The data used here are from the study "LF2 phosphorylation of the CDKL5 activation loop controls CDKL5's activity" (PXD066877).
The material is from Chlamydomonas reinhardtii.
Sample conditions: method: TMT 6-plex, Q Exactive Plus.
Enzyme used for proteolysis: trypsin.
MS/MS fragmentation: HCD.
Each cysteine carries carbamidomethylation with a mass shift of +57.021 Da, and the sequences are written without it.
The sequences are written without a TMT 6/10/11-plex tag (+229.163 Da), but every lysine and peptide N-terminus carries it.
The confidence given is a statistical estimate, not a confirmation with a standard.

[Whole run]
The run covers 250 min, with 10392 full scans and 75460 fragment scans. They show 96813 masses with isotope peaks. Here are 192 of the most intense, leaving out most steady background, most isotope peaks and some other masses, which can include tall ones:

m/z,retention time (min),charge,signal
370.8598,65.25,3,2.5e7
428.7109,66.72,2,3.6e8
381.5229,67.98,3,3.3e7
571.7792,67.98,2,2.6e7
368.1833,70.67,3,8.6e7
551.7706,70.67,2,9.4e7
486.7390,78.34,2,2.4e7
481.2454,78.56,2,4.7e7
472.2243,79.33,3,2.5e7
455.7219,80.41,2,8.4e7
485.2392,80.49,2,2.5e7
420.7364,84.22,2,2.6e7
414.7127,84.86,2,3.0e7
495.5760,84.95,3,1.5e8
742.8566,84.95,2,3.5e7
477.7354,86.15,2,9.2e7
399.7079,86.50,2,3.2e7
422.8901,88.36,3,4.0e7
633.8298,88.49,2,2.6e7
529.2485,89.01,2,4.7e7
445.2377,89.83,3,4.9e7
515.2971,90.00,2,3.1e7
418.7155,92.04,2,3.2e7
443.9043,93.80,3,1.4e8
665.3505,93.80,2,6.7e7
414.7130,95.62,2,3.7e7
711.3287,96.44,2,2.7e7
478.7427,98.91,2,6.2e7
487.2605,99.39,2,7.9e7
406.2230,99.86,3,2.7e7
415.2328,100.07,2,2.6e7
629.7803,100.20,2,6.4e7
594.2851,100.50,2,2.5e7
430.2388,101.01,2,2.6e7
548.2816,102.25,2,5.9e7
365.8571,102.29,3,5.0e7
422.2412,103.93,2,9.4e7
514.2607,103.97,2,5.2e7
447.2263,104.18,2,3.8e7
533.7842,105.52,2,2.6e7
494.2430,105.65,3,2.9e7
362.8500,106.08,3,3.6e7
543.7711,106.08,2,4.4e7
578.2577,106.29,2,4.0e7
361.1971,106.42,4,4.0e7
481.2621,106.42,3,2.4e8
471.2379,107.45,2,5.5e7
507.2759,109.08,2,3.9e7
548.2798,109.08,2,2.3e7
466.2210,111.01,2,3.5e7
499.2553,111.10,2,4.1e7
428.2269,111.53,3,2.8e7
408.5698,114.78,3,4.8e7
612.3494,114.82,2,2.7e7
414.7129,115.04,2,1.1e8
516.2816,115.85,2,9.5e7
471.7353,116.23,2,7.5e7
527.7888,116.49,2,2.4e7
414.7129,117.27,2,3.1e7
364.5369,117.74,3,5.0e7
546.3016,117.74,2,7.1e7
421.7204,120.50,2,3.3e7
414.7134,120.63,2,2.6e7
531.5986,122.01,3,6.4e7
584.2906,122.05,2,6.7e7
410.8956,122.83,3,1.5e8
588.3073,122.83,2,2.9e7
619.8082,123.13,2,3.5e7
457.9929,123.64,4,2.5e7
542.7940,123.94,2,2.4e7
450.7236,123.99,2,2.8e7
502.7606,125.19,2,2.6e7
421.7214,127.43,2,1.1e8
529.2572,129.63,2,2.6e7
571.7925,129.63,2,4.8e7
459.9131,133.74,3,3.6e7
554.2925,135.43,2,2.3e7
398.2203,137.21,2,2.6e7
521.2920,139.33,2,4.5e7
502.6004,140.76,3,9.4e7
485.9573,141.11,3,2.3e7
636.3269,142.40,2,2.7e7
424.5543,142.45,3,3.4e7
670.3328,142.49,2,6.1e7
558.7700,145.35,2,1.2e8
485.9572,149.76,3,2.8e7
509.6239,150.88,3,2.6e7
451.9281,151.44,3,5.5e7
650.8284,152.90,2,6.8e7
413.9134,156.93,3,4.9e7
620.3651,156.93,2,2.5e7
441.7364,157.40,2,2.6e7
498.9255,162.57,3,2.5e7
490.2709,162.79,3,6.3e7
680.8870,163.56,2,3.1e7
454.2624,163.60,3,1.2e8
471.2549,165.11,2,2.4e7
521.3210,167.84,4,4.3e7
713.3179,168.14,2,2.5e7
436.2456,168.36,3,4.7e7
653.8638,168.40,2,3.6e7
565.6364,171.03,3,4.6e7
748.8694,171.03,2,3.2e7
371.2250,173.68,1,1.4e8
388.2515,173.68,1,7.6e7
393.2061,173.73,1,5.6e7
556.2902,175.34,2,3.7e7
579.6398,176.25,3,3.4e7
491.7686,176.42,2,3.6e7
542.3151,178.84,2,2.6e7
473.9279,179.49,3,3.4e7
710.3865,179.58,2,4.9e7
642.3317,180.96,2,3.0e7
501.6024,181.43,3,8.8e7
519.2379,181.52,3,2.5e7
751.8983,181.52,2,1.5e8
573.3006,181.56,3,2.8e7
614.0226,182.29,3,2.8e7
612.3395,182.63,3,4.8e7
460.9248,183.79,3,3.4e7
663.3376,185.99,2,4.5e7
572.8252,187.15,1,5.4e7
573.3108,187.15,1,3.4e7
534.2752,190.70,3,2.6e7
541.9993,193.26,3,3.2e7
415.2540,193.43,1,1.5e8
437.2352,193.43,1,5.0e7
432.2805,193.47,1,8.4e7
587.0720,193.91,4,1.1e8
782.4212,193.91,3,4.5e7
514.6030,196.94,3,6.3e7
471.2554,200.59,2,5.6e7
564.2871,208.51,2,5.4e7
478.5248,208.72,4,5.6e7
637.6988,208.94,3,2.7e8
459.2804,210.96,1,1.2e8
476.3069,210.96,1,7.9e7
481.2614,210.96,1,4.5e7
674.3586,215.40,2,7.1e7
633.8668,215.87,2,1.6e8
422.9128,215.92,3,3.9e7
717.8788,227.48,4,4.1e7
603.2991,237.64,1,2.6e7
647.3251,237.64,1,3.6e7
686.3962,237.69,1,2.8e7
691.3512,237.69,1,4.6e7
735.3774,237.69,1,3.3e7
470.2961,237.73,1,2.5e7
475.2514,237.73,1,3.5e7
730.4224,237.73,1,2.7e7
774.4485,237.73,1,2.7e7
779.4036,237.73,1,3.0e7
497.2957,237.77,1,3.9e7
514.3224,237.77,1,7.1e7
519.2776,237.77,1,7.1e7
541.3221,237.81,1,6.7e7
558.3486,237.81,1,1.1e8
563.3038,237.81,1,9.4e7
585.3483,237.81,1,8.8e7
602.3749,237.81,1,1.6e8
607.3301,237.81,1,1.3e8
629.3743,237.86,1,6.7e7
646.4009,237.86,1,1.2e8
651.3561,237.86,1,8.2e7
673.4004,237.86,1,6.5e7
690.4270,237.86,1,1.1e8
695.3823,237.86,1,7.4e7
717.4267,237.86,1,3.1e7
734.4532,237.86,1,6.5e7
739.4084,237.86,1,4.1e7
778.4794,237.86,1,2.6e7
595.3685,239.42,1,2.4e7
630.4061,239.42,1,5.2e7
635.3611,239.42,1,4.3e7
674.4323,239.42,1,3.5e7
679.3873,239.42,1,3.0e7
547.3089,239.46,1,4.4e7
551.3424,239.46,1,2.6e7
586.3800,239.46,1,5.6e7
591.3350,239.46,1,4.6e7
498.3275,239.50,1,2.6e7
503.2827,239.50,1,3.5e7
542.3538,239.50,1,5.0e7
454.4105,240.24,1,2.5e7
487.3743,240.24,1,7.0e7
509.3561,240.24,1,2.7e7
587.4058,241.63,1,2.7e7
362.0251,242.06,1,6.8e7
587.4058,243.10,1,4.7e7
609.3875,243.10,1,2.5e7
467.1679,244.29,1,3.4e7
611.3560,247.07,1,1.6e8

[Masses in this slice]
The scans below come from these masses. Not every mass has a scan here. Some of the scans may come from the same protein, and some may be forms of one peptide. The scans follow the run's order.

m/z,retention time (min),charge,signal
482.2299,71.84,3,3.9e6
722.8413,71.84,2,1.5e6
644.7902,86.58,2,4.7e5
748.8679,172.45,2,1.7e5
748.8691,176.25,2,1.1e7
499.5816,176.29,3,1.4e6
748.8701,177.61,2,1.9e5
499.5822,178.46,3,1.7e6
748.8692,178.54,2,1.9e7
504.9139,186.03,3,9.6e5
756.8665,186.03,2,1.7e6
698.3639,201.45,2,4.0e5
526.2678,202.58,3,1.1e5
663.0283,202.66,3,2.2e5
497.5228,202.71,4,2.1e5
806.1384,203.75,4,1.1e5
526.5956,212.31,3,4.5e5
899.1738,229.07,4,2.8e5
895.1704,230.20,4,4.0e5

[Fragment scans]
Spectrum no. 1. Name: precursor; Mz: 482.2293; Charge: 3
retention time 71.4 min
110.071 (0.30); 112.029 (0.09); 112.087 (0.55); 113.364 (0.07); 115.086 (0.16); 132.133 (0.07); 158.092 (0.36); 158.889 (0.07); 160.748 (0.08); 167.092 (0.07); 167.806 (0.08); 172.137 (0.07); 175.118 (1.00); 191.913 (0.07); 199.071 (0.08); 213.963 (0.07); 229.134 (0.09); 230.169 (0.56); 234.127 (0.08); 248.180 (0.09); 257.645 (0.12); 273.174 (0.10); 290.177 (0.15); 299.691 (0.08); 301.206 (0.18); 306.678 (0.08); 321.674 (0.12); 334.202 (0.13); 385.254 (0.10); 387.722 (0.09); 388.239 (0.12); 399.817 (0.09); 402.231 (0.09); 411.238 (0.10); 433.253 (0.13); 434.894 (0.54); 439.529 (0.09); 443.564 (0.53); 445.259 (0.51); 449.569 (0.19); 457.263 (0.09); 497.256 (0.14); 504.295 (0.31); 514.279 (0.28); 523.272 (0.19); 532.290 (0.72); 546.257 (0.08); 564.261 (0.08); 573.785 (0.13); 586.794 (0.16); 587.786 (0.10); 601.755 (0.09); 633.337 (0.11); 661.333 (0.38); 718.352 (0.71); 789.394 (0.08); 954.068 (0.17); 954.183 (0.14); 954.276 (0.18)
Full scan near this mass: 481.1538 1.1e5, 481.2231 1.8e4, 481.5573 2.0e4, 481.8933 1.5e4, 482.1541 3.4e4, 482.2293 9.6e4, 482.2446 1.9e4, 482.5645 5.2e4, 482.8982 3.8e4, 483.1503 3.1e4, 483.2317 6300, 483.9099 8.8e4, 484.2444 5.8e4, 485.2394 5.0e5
Possible peptides:
* ASGSEGATS(ph)GRR (98%)
Protein: histone deacetylase (CHLRE_11g467706v5, A0A2K3D7S0)
Fragment matches:
| m/z | ion |
|---|---|
| 175.12 | y1 |
| 301.21 | b1 |
| 388.24 | b2 |
| 445.26 | b3 |
| 532.29 | b4 |
| 661.33 | b5 |
| 718.35 | b6 |
| 789.39 | b7 |
| 158.09 | y1-NH3 |
| 457.26 | y4-H3PO4 |
| 229.13 | y4-H3PO4^2 |
| 514.28 | b4-H2O |
| 586.79 | b11-H3PO4^2 |
| 504.30 | a4 |
| 633.34 | a5 |
| 449.57 | p-H3PO4^3 |
| 112.09 | immonium R-NH3 |
| 230.17 | intact tag |

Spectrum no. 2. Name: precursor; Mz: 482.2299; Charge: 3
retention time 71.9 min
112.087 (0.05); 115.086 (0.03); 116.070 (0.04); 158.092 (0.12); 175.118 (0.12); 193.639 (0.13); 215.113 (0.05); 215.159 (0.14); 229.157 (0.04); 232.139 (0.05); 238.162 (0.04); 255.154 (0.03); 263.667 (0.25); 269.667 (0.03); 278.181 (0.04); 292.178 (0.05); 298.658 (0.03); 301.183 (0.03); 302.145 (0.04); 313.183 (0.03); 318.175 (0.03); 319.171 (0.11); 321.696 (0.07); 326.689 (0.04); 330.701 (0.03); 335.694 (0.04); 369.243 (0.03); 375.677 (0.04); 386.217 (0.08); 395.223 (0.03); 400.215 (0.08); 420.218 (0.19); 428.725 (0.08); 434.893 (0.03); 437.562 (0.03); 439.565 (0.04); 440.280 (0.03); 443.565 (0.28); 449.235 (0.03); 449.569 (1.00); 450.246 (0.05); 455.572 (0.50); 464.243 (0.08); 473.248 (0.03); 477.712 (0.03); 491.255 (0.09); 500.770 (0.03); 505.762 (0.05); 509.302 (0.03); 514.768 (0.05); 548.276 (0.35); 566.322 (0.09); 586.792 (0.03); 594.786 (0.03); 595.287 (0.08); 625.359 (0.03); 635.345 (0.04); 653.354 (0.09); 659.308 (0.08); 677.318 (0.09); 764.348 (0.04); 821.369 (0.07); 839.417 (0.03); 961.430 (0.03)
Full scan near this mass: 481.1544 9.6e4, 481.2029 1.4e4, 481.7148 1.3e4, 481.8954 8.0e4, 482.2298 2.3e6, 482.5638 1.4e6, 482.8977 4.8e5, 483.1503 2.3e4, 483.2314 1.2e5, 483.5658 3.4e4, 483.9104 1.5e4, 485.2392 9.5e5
Possible peptides:
* RAS(ph)GSEGATSGR (99%)
Protein: histone deacetylase (CHLRE_11g467706v5, A0A2K3D7S0)
Fragment matches:
| m/z | ion |
|---|---|
| 175.12 | y1 |
| 232.14 | y2 |
| 319.17 | y3 |
| 420.22 | y4 |
| 491.26 | y5 |
| 548.28 | y6 |
| 677.32 | y7 |
| 764.35 | y8 |
| 821.37 | y9 |
| 193.64 | b1^2 |
| 229.16 | b2^2 |
| 477.71 | b7^2 |
| 158.09 | y1-NH3 |
| 215.11 | y2-NH3 |
| 302.15 | y3-NH3 |
| 473.25 | y5-H2O |
| 659.31 | y7-H2O |
| 961.43 | y11-H3PO4 |
| 440.28 | b2-NH3 |
| 263.67 | b3-H3PO4^2 |
| 292.18 | b4-H3PO4^2 |
| 335.69 | b5-H3PO4^2 |
| 375.68 | b5-H2O^2 |
| 400.22 | b6-H3PO4^2 |
| 428.73 | b7-H3PO4^2 |
| 464.24 | b8-H3PO4^2 |
| 514.77 | b9-H3PO4^2 |
| 586.79 | b11-H3PO4^2 |
| 449.57 | p-H3PO4^3 |
| 112.09 | immonium R-NH3 |

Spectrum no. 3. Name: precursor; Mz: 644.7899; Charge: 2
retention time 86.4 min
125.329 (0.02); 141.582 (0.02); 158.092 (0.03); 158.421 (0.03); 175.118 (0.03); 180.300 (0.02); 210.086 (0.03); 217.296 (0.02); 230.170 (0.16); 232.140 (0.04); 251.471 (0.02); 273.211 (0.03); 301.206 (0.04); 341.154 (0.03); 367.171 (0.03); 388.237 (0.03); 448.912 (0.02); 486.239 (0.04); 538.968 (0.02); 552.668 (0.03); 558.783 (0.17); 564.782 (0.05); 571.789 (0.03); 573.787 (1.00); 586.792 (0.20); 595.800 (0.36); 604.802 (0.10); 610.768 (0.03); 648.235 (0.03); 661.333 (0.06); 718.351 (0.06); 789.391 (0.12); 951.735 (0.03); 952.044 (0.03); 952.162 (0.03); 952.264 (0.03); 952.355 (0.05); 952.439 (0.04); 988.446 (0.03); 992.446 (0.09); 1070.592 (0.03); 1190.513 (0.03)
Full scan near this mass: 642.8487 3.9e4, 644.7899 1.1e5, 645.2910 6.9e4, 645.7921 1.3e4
Compared with scan 1, the neutral mass is about 156.10 Da lighter. Recurring here: that scan's b1, b2, b5, b6, b7 and y1.
Possible peptides:
* ASGSEGATS(ph)GR (75%)
* ASGSEGAT(ph)SGR (25%)
Protein: histone deacetylase (CHLRE_11g467706v5, A0A2K3D7S0)
Fragment matches under the best match:
| m/z | ion |
|---|---|
| 175.12 | y1 |
| 232.14 | y2 |
| 301.21 | b1 |
| 388.24 | b2 |
| 661.33 | b5 |
| 718.35 | b6 |
| 789.39 | b7 |
| 158.09 | y1-NH3 |
| 273.21 | a1 |
| 595.80 | p-H3PO4^2 |
| 230.17 | intact tag |

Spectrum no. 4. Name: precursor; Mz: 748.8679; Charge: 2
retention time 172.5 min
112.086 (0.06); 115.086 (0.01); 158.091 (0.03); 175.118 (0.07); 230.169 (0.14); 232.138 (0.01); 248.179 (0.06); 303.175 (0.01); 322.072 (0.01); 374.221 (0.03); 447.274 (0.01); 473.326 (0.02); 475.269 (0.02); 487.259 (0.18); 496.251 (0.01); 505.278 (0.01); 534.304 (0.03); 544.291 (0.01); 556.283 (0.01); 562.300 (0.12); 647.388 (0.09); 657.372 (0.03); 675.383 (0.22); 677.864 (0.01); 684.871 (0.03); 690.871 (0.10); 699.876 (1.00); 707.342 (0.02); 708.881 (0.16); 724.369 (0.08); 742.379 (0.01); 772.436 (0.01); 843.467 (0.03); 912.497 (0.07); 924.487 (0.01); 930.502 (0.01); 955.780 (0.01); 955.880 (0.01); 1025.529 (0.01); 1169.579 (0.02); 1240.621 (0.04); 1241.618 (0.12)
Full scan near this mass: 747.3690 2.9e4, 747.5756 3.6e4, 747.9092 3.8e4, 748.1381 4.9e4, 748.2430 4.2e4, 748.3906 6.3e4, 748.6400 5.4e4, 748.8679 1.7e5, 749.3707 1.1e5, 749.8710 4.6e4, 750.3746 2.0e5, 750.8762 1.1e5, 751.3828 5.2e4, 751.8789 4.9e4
Possible peptides:
* GSTSLPAS(ph)PSAGR (98%)
Protein: Uncharacterized protein (CHLRE_15g637050v5, A8JEB9)
Fragment matches:
| m/z | ion |
|---|---|
| 175.12 | y1 |
| 232.14 | y2 |
| 303.18 | y3 |
| 487.26 | y5 |
| 374.22 | b2 |
| 475.27 | b3 |
| 562.30 | b4 |
| 675.38 | b5 |
| 772.44 | b6 |
| 843.47 | b7 |
| 158.09 | y1-NH3 |
| 556.28 | y6-H3PO4 |
| 724.37 | y8-H3PO4 |
| 924.49 | y10-H3PO4 |
| 1025.53 | y11-H3PO4 |
| 544.29 | b4-H2O |
| 657.37 | b5-H2O |
| 912.50 | b8-H3PO4 |
| 447.27 | a3 |
| 534.30 | a4 |
| 647.39 | a5 |
| 699.88 | p-H3PO4^2 |
| 112.09 | immonium R-NH3 |
| 230.17 | intact tag |

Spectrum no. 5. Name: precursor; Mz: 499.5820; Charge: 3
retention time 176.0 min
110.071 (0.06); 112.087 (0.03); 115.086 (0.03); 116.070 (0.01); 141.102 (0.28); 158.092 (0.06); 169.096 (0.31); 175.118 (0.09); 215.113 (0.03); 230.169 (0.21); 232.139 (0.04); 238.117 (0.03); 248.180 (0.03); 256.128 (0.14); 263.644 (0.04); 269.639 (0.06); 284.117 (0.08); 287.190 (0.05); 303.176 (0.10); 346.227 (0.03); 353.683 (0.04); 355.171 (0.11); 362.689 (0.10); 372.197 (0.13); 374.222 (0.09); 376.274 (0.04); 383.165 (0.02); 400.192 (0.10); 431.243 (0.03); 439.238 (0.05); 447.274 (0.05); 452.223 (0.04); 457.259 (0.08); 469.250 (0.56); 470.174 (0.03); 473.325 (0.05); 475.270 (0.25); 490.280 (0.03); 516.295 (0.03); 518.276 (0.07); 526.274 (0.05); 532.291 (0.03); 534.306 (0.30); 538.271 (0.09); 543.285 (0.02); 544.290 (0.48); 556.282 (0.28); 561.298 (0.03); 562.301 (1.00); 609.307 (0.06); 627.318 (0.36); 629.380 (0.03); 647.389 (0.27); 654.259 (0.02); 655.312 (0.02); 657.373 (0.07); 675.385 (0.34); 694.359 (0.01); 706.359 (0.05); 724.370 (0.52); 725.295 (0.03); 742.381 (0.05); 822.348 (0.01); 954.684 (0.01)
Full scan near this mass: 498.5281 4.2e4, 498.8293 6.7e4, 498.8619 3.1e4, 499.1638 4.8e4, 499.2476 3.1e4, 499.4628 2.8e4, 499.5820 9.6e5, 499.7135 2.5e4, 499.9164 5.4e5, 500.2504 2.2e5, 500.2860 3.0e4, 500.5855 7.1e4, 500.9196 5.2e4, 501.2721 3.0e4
Same neutral mass as scan 4, in a different charge state, but 4 min later. A modification may sit on another residue here, which would move the fragments between the two sites. Recurring here: that scan's b2, b3, b4, b5, y1, y2 and y3.
Possible peptides:
* GSTSLPASPS(ph)AGR (99%)
Protein: Uncharacterized protein (CHLRE_15g637050v5, A8JEB9)
Fragment matches:
| m/z | ion |
|---|---|
| 175.12 | y1 |
| 232.14 | y2 |
| 303.18 | y3 |
| 470.17 | y4 |
| 284.12 | y5^2 |
| 654.26 | y6 |
| 725.30 | y7 |
| 822.35 | y8 |
| 287.19 | b1 |
| 374.22 | b2 |
| 475.27 | b3 |
| 562.30 | b4 |
| 675.39 | b5 |
| 158.09 | y1-NH3 |
| 215.11 | y2-NH3 |
| 372.20 | y4-H3PO4 |
| 469.25 | y5-H3PO4 |
| 556.28 | y6-H3PO4 |
| 627.32 | y7-H3PO4 |
| 724.37 | y8-H3PO4 |
| 362.69 | y8-H3PO4^2 |
| 457.26 | b3-H2O |
| 544.29 | b4-H2O |
| 657.37 | b5-H2O |
| 346.23 | a2 |
| 447.27 | a3 |
| 534.31 | a4 |
| 647.39 | a5 |
| 141.10 | internal PA-CO |
| 169.10 | internal PA |
| 238.12 | internal PAS-H2O |
| 256.13 | internal PAS |
| 112.09 | immonium R-NH3 |
| 230.17 | intact tag |

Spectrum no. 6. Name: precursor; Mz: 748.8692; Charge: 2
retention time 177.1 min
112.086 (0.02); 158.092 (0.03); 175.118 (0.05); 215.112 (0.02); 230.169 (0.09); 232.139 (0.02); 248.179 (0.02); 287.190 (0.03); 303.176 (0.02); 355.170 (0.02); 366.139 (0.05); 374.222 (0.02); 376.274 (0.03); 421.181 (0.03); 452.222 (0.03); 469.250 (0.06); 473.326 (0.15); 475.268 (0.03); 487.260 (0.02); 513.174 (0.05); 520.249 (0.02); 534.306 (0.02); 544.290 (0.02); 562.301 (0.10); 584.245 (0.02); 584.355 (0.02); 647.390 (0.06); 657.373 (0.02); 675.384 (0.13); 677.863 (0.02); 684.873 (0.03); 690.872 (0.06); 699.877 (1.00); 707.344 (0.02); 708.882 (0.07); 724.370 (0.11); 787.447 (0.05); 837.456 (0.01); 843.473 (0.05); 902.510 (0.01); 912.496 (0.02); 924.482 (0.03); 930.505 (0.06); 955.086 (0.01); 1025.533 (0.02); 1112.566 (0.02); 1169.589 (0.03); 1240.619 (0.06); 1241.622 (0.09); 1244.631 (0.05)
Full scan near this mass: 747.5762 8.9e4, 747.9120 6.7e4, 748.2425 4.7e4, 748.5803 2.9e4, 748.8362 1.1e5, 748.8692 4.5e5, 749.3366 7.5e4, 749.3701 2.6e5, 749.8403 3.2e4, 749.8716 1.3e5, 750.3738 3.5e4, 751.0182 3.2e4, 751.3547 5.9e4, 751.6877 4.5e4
The same neutral mass as scan 5, in a different charge state. A modification may sit on another residue here, which would move the fragments between the two sites. Recurring here: scan 5's b1, b2, b3, b4, b5, y1, y2 and y3.
Possible peptides:
* GSTSLPAS(ph)PSAGR (55%)
* GSTSLPASPS(ph)AGR (45%)
Protein: Uncharacterized protein (CHLRE_15g637050v5, A8JEB9)
Fragment matches under the best match:
| m/z | ion |
|---|---|
| 175.12 | y1 |
| 232.14 | y2 |
| 303.18 | y3 |
| 487.26 | y5 |
| 287.19 | b1 |
| 374.22 | b2 |
| 475.27 | b3 |
| 562.30 | b4 |
| 675.38 | b5 |
| 843.47 | b7 |
| 158.09 | y1-NH3 |
| 215.11 | y2-NH3 |
| 469.25 | y5-H2O |
| 724.37 | y8-H3PO4 |
| 837.46 | y9-H3PO4 |
| 924.48 | y10-H3PO4 |
| 1025.53 | y11-H3PO4 |
| 1112.57 | y12-H3PO4 |
| 544.29 | b4-H2O |
| 657.37 | b5-H2O |
| 912.50 | b8-H3PO4 |
| 534.31 | a4 |
| 647.39 | a5 |
| 699.88 | p-H3PO4^2 |
| 112.09 | immonium R-NH3 |
| 230.17 | intact tag |

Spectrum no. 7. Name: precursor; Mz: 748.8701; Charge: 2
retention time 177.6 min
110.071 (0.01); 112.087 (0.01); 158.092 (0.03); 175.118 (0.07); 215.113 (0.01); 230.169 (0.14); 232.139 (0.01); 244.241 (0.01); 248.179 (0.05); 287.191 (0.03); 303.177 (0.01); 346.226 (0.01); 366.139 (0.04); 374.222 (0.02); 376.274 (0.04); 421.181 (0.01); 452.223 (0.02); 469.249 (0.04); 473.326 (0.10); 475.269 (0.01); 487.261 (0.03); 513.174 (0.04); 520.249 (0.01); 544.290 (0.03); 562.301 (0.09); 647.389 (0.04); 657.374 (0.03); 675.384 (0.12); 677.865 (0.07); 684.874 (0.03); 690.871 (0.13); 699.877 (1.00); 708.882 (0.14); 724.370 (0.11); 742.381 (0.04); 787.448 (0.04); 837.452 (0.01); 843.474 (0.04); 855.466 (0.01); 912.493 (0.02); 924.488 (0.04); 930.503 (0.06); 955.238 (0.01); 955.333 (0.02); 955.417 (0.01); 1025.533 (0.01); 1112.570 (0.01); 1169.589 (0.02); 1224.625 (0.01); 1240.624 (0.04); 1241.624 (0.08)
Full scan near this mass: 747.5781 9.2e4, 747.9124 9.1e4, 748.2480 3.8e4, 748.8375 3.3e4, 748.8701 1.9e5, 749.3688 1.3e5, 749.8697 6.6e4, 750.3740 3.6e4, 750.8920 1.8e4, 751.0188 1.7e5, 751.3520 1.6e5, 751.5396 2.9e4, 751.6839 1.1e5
The same neutral mass as scan 5, at another charge, but 2 min later. Recurring here: that scan's b1, b2, b3, b4, b5, y1, y2 and y3.
Possible peptides:
* GSTSLPASPS(ph)AGR (50%)
* GSTSLPAS(ph)PSAGR (50%)
Protein: Uncharacterized protein (CHLRE_15g637050v5, A8JEB9)
Fragment matches under the best match:
| m/z | ion |
|---|---|
| 175.12 | y1 |
| 232.14 | y2 |
| 303.18 | y3 |
| 287.19 | b1 |
| 374.22 | b2 |
| 475.27 | b3 |
| 562.30 | b4 |
| 675.38 | b5 |
| 843.47 | b7 |
| 930.50 | b8 |
| 158.09 | y1-NH3 |
| 215.11 | y2-NH3 |
| 469.25 | y5-H3PO4 |
| 724.37 | y8-H3PO4 |
| 837.45 | y9-H3PO4 |
| 924.49 | y10-H3PO4 |
| 1025.53 | y11-H3PO4 |
| 1112.57 | y12-H3PO4 |
| 544.29 | b4-H2O |
| 657.37 | b5-H2O |
| 912.49 | b8-H2O |
| 1224.63 | b12-H3PO4 |
| 346.23 | a2 |
| 647.39 | a5 |
| 699.88 | p-H3PO4^2 |
| 112.09 | immonium R-NH3 |
| 230.17 | intact tag |

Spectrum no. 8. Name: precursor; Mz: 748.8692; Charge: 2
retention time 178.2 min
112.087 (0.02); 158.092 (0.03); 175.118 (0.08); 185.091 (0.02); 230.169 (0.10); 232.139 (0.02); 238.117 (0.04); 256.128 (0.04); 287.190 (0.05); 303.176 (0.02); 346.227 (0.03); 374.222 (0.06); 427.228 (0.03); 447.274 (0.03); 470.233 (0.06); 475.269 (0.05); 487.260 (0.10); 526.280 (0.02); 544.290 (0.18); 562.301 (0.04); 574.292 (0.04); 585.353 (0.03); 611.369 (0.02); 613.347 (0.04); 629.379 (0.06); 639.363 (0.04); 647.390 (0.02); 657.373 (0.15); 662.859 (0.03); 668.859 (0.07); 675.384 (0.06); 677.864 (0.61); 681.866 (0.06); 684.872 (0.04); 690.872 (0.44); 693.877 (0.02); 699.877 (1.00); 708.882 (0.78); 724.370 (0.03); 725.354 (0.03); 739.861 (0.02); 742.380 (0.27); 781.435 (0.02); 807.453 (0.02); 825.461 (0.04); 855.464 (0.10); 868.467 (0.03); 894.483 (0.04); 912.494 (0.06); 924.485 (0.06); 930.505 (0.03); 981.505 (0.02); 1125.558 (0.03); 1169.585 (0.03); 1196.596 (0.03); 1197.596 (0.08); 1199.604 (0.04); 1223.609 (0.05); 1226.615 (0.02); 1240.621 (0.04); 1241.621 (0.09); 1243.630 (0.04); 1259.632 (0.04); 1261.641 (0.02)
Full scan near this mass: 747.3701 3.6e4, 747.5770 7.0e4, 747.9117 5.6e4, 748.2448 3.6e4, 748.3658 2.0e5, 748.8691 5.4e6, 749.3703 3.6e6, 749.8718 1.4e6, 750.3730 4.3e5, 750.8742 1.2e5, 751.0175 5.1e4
Same neutral mass as scan 5, in a different charge state, but 2 min later. A modification may sit on another residue here, which would move the fragments between the two sites. The peaks in common include scan 5's b1, b2, b3, y1, y2 and y3.
Possible peptides:
* GSTS(ph)LPASPSAGR (99%)
Protein: Uncharacterized protein (CHLRE_15g637050v5, A8JEB9)
Fragment matches:
| m/z | ion |
|---|---|
| 175.12 | y1 |
| 232.14 | y2 |
| 303.18 | y3 |
| 487.26 | y5 |
| 574.29 | y6 |
| 742.38 | y8 |
| 855.46 | y9 |
| 287.19 | b1 |
| 374.22 | b2 |
| 475.27 | b3 |
| 158.09 | y1-NH3 |
| 470.23 | y5-NH3 |
| 724.37 | y8-H2O |
| 725.35 | y8-NH3 |
| 924.49 | y10-H3PO4 |
| 544.29 | b4-H3PO4 |
| 657.37 | b5-H3PO4 |
| 825.46 | b7-H3PO4 |
| 912.49 | b8-H3PO4 |
| 346.23 | a2 |
| 447.27 | a3 |
| 699.88 | p-H3PO4^2 |
| 739.86 | p-H2O^2 |
| 185.09 | internal SP |
| 238.12 | internal PAS-H2O |
| 256.13 | internal PAS |
| 112.09 | immonium R-NH3 |
| 230.17 | intact tag |

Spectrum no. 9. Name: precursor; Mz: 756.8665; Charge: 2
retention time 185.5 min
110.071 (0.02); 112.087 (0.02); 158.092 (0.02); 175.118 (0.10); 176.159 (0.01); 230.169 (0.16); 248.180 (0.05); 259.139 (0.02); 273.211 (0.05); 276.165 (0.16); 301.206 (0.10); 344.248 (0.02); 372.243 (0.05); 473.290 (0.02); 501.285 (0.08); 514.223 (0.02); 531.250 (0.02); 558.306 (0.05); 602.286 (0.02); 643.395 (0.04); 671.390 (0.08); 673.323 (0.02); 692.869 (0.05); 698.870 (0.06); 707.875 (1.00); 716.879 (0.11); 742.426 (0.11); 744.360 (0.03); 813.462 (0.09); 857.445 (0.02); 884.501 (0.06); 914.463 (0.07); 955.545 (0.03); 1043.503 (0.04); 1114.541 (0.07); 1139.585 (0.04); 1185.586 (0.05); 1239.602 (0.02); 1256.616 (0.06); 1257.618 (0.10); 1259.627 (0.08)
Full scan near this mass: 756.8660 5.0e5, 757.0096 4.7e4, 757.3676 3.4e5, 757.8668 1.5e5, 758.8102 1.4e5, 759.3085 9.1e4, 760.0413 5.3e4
Possible peptides:
* AAEGLAAAGS(ph)ETR (99%)
Protein: Phosphodiesterase (CHLRE_02g143350v5, A0A2K3E413)
Fragment matches:
| m/z | ion |
|---|---|
| 175.12 | y1 |
| 276.17 | y2 |
| 301.21 | b1 |
| 372.24 | b2 |
| 501.29 | b3 |
| 558.31 | b4 |
| 671.39 | b5 |
| 742.43 | b6 |
| 813.46 | b7 |
| 884.50 | b8 |
| 158.09 | y1-NH3 |
| 259.14 | y2-NH3 |
| 531.25 | y5-H3PO4 |
| 602.29 | y6-H3PO4 |
| 673.32 | y7-H3PO4 |
| 744.36 | y8-H3PO4 |
| 857.45 | y9-H3PO4 |
| 914.46 | y10-H3PO4 |
| 1043.50 | y11-H3PO4 |
| 1114.54 | y12-H3PO4 |
| 1139.59 | b11-H3PO4 |
| 273.21 | a1 |
| 344.25 | a2 |
| 473.29 | a3 |
| 643.40 | a5 |
| 707.88 | p-H3PO4^2 |
| 112.09 | immonium R-NH3 |
| 230.17 | intact tag |

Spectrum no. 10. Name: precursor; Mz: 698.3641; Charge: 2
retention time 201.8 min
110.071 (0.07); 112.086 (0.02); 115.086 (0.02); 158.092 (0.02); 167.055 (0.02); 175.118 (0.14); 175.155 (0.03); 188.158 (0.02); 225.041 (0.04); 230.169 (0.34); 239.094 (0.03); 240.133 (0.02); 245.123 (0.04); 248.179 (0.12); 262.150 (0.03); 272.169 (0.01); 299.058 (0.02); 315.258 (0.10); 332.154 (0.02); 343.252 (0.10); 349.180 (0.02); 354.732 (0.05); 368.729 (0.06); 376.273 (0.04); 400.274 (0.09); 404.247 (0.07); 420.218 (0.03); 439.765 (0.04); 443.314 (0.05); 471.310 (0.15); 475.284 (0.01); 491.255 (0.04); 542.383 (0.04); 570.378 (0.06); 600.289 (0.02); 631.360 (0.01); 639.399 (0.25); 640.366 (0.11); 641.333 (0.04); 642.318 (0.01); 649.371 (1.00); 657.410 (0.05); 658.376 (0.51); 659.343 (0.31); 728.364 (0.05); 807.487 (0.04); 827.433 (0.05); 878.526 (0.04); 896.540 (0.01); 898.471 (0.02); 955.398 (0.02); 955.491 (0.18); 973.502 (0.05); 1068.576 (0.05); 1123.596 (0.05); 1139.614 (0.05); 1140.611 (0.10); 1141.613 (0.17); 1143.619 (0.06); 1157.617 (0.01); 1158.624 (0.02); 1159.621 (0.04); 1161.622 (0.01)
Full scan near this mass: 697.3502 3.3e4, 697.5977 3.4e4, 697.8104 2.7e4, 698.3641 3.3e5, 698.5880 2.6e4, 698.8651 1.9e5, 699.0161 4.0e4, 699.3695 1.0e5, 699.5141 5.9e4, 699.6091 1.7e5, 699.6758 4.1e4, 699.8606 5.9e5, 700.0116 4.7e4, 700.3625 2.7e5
Possible peptides:
* LGAVS(ph)PAAASSR (99%)
Protein: Phosphodiesterase (CHLRE_02g143350v5, A0A2K3E413)
Fragment matches:
| m/z | ion |
|---|---|
| 175.12 | y1 |
| 262.15 | y2 |
| 349.18 | y3 |
| 420.22 | y4 |
| 491.26 | y5 |
| 659.34 | y7 |
| 343.25 | b1 |
| 400.27 | b2 |
| 471.31 | b3 |
| 570.38 | b4 |
| 158.09 | y1-NH3 |
| 245.12 | y2-NH3 |
| 332.15 | y3-NH3 |
| 641.33 | y7-H2O |
| 642.32 | y7-NH3 |
| 728.36 | y8-H3PO4 |
| 827.43 | y9-H3PO4 |
| 898.47 | y10-H3PO4 |
| 955.49 | y11-H3PO4 |
| 639.40 | b5-H3PO4 |
| 807.49 | b7-H3PO4 |
| 878.53 | b8-H3PO4 |
| 315.26 | a1 |
| 443.31 | a3 |
| 542.38 | a4 |
| 649.37 | p-H3PO4^2 |
| 240.13 | internal PAA |
| 112.09 | immonium R-NH3 |
| 230.17 | intact tag |

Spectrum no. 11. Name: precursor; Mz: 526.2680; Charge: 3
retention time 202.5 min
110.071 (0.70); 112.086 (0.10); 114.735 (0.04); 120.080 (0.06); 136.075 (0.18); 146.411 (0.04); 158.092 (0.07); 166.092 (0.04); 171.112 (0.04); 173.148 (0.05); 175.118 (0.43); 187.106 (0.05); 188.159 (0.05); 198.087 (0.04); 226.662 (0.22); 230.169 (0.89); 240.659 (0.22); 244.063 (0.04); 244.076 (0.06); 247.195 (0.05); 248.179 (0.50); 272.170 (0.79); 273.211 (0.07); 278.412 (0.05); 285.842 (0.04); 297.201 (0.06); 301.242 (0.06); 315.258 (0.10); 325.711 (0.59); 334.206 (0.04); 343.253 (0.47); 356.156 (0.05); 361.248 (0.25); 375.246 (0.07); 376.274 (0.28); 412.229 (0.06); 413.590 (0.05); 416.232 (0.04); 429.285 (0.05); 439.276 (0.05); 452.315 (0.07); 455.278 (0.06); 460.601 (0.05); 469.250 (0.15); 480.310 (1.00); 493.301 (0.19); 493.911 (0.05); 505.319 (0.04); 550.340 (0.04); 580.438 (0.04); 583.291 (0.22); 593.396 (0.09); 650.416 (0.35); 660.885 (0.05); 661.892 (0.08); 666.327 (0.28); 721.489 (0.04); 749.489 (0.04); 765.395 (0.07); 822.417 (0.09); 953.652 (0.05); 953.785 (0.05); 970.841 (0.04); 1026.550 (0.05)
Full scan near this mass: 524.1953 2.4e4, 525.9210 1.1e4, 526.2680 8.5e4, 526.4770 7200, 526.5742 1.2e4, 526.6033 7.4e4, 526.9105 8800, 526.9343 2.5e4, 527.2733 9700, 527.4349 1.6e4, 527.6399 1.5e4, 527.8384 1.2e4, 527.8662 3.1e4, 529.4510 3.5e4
Possible peptides:
* LHLGVM(ox)NGAS(ph)PR (99%)
Protein: Phosphodiesterase (CHLRE_02g143350v5, A0A2K3E413)
Fragment matches:
| m/z | ion |
|---|---|
| 175.12 | y1 |
| 272.17 | y2 |
| 343.25 | b1 |
| 480.31 | b2 |
| 240.66 | b2^2 |
| 593.40 | b3 |
| 297.20 | b3^2 |
| 650.42 | b4 |
| 325.71 | b4^2 |
| 749.49 | b5 |
| 375.25 | b5^2 |
| 158.09 | y1-NH3 |
| 412.23 | y4-H3PO4 |
| 469.25 | y5-H3PO4 |
| 583.29 | y6-H3PO4 |
| 315.26 | a1 |
| 452.32 | a2 |
| 721.49 | a5 |
| 171.11 | internal LG |
| 110.07 | immonium H |
| 112.09 | immonium R-NH3 |
| 230.17 | intact tag |

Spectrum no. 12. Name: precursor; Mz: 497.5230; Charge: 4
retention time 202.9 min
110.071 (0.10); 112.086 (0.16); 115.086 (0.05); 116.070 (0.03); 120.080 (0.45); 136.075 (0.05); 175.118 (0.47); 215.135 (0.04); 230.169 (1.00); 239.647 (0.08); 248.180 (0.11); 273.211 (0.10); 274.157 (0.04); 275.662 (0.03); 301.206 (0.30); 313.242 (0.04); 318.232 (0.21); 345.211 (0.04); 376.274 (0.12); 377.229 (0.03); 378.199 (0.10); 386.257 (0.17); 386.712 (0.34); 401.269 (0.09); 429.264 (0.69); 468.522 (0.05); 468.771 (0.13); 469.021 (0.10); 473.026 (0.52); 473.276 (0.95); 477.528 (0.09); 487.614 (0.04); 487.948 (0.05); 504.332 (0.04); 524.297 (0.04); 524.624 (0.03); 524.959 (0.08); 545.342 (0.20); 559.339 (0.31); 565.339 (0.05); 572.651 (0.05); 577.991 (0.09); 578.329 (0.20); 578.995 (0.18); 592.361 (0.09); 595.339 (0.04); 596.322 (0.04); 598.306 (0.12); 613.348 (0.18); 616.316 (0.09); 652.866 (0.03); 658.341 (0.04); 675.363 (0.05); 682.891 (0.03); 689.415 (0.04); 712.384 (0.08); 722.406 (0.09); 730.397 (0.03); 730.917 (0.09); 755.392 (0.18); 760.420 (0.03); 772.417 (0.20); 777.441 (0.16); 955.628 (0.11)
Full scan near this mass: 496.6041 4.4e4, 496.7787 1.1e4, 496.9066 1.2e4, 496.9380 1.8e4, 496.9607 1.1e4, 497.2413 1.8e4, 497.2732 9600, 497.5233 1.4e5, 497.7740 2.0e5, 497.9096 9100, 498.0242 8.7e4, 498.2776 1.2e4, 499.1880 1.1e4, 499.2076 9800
Possible peptides:
* AQPSFKPQS(ph)FRR (99%)
Protein: Phosphodiesterase (CHLRE_02g143350v5, A0A2K3E413)
Fragment matches:
| m/z | ion |
|---|---|
| 175.12 | y1 |
| 239.65 | y3^2 |
| 301.21 | b1 |
| 429.26 | b2 |
| 613.35 | b4 |
| 760.42 | b5 |
| 559.34 | b6^2 |
| 755.39 | b9^2 |
| 274.16 | y4-H3PO4^2 |
| 675.36 | y5-H3PO4 |
| 772.42 | y6-H3PO4 |
| 386.71 | y6-H3PO4^2 |
| 565.34 | y7-H3PO4^2 |
| 730.92 | y10-H3PO4^2 |
| 595.34 | b4-H2O |
| 596.32 | b4-NH3 |
| 273.21 | a1 |
| 401.27 | a2 |
| 473.03 | p-H3PO4^4 |
| 592.36 | internal SFK |
| 689.42 | internal PSFK |
| 112.09 | immonium R-NH3 |
| 120.08 | immonium F |
| 230.17 | intact tag |
| 473.28 | p-H3PO4^4 isotope |

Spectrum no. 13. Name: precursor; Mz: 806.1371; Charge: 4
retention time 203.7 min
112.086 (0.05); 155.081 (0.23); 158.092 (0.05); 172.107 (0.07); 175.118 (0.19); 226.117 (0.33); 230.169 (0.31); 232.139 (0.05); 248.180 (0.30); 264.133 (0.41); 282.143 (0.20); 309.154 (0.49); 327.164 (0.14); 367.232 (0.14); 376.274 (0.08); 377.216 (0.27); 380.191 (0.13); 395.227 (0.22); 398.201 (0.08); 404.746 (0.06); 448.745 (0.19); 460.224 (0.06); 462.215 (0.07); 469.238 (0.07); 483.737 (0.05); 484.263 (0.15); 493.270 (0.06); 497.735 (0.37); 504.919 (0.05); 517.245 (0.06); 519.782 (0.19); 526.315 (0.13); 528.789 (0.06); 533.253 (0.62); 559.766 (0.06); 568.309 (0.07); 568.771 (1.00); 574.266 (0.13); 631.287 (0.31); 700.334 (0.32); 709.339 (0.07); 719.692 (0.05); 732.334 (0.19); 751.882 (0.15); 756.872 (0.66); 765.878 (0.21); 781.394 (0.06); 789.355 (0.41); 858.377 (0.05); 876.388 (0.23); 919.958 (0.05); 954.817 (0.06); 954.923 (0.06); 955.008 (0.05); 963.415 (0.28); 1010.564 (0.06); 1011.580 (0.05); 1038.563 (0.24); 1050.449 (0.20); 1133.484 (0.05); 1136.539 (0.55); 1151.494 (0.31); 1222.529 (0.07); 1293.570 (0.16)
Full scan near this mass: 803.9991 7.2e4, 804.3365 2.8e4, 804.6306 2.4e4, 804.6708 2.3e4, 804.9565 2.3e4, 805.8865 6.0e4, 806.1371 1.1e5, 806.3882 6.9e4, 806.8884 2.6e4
Possible peptides:
* RGS(ph)AAGGGAAAPPSLPGATAAATSSSGTGGGGGGGGR selected as M+1 (99%)
Protein: histone deacetylase (CHLRE_11g467706v5, A0A2K3D7S0)
Fragment matches:
| m/z | ion |
|---|---|
| 175.12 | y1 |
| 232.14 | y2 |
| 460.22 | y6 |
| 517.25 | y7 |
| 574.27 | y8 |
| 631.29 | y9 |
| 732.33 | y10 |
| 789.36 | y11 |
| 876.39 | y12 |
| 963.42 | y13 |
| 1050.45 | y14 |
| 1151.49 | y15 |
| 1222.53 | y16 |
| 1293.57 | y17 |
| 462.22 | b8^2 |
| 497.74 | b9^2 |
| 533.25 | b10^2 |
| 1136.54 | b11 |
| 568.77 | b11^2 |
| 709.34 | b14^2 |
| 765.88 | b15^2 |
| 158.09 | y1-NH3 |
| 858.38 | y12-H2O |
| 1133.48 | y15-H2O |
| 448.75 | b9-H3PO4^2 |
| 484.26 | b10-H3PO4^2 |
| 1038.56 | b11-H3PO4 |
| 519.78 | b11-H3PO4^2 |
| 559.77 | b11-H2O^2 |
| 568.31 | b12-H3PO4^2 |
| 700.33 | b14-H2O^2 |
| 756.87 | b15-H2O^2 |
| 919.96 | b19-H2O^2 |
| 781.39 | p-H3PO4^4 |
| 155.08 | internal PG |
| 226.12 | internal PGA |
| 264.13 | internal PPS-H2O |
| 282.14 | internal PPS |
| 327.16 | internal PGAT |
| 395.23 | internal PPSL |
| 398.20 | internal PGATA |
| 469.24 | internal PGATAA |
| 112.09 | immonium R-NH3 |
| 230.17 | intact tag |

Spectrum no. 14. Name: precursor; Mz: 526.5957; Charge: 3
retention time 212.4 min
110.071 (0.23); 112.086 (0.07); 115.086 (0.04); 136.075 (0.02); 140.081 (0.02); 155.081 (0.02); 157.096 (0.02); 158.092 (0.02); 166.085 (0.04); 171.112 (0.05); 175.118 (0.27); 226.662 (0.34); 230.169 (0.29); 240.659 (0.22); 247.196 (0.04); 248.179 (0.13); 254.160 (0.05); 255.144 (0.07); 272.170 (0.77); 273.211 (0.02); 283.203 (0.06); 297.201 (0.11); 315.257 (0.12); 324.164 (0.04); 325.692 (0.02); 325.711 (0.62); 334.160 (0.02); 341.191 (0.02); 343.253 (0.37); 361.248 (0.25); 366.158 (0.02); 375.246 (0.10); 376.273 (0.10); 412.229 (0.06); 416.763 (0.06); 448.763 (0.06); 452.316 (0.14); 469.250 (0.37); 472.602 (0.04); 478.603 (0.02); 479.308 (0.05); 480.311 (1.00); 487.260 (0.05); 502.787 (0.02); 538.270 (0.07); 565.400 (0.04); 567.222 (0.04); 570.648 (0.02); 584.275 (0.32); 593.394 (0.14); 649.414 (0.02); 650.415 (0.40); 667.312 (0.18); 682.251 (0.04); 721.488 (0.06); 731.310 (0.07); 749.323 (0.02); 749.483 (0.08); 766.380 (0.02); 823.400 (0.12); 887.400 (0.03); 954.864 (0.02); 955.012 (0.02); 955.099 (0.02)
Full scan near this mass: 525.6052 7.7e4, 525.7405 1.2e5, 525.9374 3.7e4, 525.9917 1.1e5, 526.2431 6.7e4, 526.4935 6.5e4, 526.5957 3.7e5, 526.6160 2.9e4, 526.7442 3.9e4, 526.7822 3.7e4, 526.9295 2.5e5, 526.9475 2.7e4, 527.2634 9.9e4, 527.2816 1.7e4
Compared with scan 11, this peptide measures about 0.98 Da heavier. Recurring here: scan 11's b3, b3^2, b4, b4^2, b5, b5^2, y1 and y2.
Possible peptides:
* LHLGVM(ox)N(deam)GAS(ph)PR (90%)
Protein: Phosphodiesterase (CHLRE_02g143350v5, A0A2K3E413)
Fragment matches:
| m/z | ion |
|---|---|
| 175.12 | y1 |
| 272.17 | y2 |
| 567.22 | y5 |
| 682.25 | y6 |
| 343.25 | b1 |
| 480.31 | b2 |
| 240.66 | b2^2 |
| 593.39 | b3 |
| 297.20 | b3^2 |
| 650.42 | b4 |
| 325.71 | b4^2 |
| 749.48 | b5 |
| 375.25 | b5^2 |
| 448.76 | b6^2 |
| 158.09 | y1-NH3 |
| 254.16 | y2-H2O |
| 255.14 | y2-NH3 |
| 341.19 | y3-H3PO4 |
| 412.23 | y4-H3PO4 |
| 469.25 | y5-H3PO4 |
| 584.28 | y6-H3PO4 |
| 731.31 | y7-H3PO4 |
| 366.16 | y7-H3PO4^2 |
| 887.40 | y9-H3PO4 |
| 315.26 | a1 |
| 452.32 | a2 |
| 565.40 | a3 |
| 721.49 | a5 |
| 157.10 | internal GV |
| 171.11 | internal LG |
| 110.07 | immonium H |
| 112.09 | immonium R-NH3 |
| 230.17 | intact tag |

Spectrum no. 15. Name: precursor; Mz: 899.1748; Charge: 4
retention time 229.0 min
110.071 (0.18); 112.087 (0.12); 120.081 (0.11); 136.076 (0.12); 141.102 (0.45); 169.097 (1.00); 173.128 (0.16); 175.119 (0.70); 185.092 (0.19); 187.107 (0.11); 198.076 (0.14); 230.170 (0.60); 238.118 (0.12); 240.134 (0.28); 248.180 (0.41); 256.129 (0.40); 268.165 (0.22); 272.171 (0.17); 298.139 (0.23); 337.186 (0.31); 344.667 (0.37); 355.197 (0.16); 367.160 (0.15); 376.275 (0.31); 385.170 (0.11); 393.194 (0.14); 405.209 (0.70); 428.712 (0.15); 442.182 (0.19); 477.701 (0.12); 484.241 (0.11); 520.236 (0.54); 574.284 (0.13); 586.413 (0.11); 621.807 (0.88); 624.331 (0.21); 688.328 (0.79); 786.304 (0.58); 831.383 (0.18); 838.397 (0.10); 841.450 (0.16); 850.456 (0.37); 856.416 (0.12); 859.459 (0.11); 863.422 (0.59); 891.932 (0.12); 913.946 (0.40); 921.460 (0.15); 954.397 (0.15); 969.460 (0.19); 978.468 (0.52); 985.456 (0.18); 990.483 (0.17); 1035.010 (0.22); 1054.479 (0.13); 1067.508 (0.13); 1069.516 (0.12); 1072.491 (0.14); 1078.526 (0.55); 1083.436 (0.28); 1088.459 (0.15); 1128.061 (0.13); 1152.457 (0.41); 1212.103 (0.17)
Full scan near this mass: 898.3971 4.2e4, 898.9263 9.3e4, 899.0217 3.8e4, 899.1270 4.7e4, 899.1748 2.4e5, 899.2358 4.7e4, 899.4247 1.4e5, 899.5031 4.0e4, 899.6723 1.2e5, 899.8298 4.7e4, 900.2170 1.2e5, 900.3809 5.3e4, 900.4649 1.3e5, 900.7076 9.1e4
Possible peptides:
* M(ox)QS(ph)NPAESPAVSIETPASLDSAPRPVDDTER selected as M+1 (99%)
Protein: Phosphodiesterase (CHLRE_02g143350v5, A0A2K3E413)
Fragment matches:
| m/z | ion |
|---|---|
| 175.12 | y1 |
| 405.21 | y3 |
| 520.24 | y4 |
| 831.38 | y7 |
| 621.81 | y11^2 |
| 863.42 | y16^2 |
| 913.95 | y17^2 |
| 978.47 | y18^2 |
| 1035.01 | y19^2 |
| 1078.53 | y20^2 |
| 1128.06 | y21^2 |
| 1212.10 | y23^2 |
| 786.30 | b4 |
| 954.40 | b6 |
| 1083.44 | b7 |
| 1067.51 | y9-NH3 |
| 1069.52 | y20-H2O^2 |
| 574.28 | b3-H3PO4 |
| 688.33 | b4-H3PO4 |
| 856.42 | b6-H3PO4 |
| 985.46 | b7-H3PO4 |
| 1072.49 | b8-H3PO4 |
| 1152.46 | b8-H2O |
| 141.10 | internal PA-CO |
| 169.10 | internal PA |
| 185.09 | internal SP |
| 187.11 | internal VS |
| 238.12 | internal SPA-H2O |
| 256.13 | internal SPA |
| 268.17 | internal PAV |
| 298.14 | internal PAE |
| 355.20 | internal SPAV |
| 385.17 | internal PAES |
| 484.24 | internal PASLD |
| 112.09 | immonium R-NH3 |
| 230.17 | intact tag |

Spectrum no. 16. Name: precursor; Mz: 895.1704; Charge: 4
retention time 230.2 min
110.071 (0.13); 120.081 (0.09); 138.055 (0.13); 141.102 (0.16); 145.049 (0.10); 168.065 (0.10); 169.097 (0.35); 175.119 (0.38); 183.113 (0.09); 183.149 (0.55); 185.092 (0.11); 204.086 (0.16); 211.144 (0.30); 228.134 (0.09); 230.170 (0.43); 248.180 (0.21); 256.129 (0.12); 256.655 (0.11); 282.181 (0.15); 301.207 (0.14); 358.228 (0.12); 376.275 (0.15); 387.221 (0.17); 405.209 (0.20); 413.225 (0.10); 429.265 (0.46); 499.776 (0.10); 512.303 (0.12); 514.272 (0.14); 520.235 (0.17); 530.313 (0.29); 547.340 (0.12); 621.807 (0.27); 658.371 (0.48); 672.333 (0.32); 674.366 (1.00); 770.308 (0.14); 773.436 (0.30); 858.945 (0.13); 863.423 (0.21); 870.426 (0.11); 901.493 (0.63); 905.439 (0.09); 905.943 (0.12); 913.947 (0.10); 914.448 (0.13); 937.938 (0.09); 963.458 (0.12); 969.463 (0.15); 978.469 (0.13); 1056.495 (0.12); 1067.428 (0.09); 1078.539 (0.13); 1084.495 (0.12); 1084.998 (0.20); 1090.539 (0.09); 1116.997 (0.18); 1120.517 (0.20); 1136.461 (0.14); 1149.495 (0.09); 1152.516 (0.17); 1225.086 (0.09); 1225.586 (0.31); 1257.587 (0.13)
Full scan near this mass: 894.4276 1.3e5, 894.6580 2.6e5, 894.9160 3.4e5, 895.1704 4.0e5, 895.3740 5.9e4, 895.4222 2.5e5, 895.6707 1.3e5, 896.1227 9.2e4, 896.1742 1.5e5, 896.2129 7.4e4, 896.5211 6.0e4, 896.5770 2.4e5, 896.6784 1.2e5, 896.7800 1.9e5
Possible peptides:
* MQS(ph)NPAESPAVSIETPASLDSAPRPVDDTER selected as M+1 (90%)
Protein: Phosphodiesterase (CHLRE_02g143350v5, A0A2K3E413)
Fragment matches:
| m/z | ion |
|---|---|
| 175.12 | y1 |
| 405.21 | y3 |
| 520.24 | y4 |
| 621.81 | y11^2 |
| 863.42 | y16^2 |
| 913.95 | y17^2 |
| 978.47 | y18^2 |
| 770.31 | b4 |
| 1225.59 | y11-NH3 |
| 905.44 | y17-NH3^2 |
| 672.33 | b4-H3PO4 |
| 969.46 | b7-H3PO4 |
| 1056.50 | b8-H3PO4 |
| 1136.46 | b8-H2O |
| 870.43 | p-H3PO4^4 |
| 256.13 | internal SPA |
| 230.17 | intact tag |
| 905.94 | y17-NH3^2 isotope |
| 914.45 | y17^2 isotope |

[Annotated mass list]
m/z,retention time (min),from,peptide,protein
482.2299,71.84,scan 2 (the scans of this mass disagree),RAS(ph)GSEGATSGR,histone deacetylase (A0A2K3D7S0)
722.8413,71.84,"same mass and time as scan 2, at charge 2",RAS(ph)GSEGATSGR,histone deacetylase (A0A2K3D7S0)
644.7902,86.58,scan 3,ASGSEGATS(ph)GR (site uncertain),histone deacetylase (A0A2K3D7S0)
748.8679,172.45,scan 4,GSTSLPAS(ph)PSAGR,Uncharacterized protein (A8JEB9)
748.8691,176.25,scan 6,GSTSLPAS(ph)PSAGR (site uncertain),Uncharacterized protein (A8JEB9)
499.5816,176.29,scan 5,GSTSLPASPS(ph)AGR,Uncharacterized protein (A8JEB9)
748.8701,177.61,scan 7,GSTSLPASPS(ph)AGR (site uncertain),Uncharacterized protein (A8JEB9)
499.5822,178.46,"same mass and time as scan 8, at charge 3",GSTS(ph)LPASPSAGR,Uncharacterized protein (A8JEB9)
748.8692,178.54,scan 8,GSTS(ph)LPASPSAGR,Uncharacterized protein (A8JEB9)
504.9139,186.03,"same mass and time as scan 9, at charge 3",AAEGLAAAGS(ph)ETR,Phosphodiesterase (A0A2K3E413)
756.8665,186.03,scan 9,AAEGLAAAGS(ph)ETR,Phosphodiesterase (A0A2K3E413)
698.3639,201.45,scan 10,LGAVS(ph)PAAASSR,Phosphodiesterase (A0A2K3E413)
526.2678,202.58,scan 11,LHLGVM(ox)NGAS(ph)PR,Phosphodiesterase (A0A2K3E413)
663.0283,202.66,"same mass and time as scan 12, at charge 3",AQPSFKPQS(ph)FRR,Phosphodiesterase (A0A2K3E413)
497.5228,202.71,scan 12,AQPSFKPQS(ph)FRR,Phosphodiesterase (A0A2K3E413)
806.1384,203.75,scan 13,RGS(ph)AAGGGAAAPPSLPGATAAATSSSGTGGGGGGGGR selected as M+1,histone deacetylase (A0A2K3D7S0)
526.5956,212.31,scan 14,LHLGVM(ox)N(deam)GAS(ph)PR,Phosphodiesterase (A0A2K3E413)
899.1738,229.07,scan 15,M(ox)QS(ph)NPAESPAVSIETPASLDSAPRPVDDTER selected as M+1,Phosphodiesterase (A0A2K3E413)
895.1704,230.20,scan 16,MQS(ph)NPAESPAVSIETPASLDSAPRPVDDTER selected as M+1,Phosphodiesterase (A0A2K3E413)

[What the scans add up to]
- Scans 1, 2, 3 and 13: 4 peptides of histone deacetylase (CHLRE_11g467706v5, A0A2K3D7S0). These scans cover residues 531-580 of its 818 residues.
- Scans 9, 10, 11, 12, 14, 15 and 16: 5 peptides of Phosphodiesterase (CHLRE_02g143350v5, A0A2K3E413). These scans cover residues 7-18, 641-652, 1067-1097, 1199-1211 and 1215-1226 of its 1235 residues.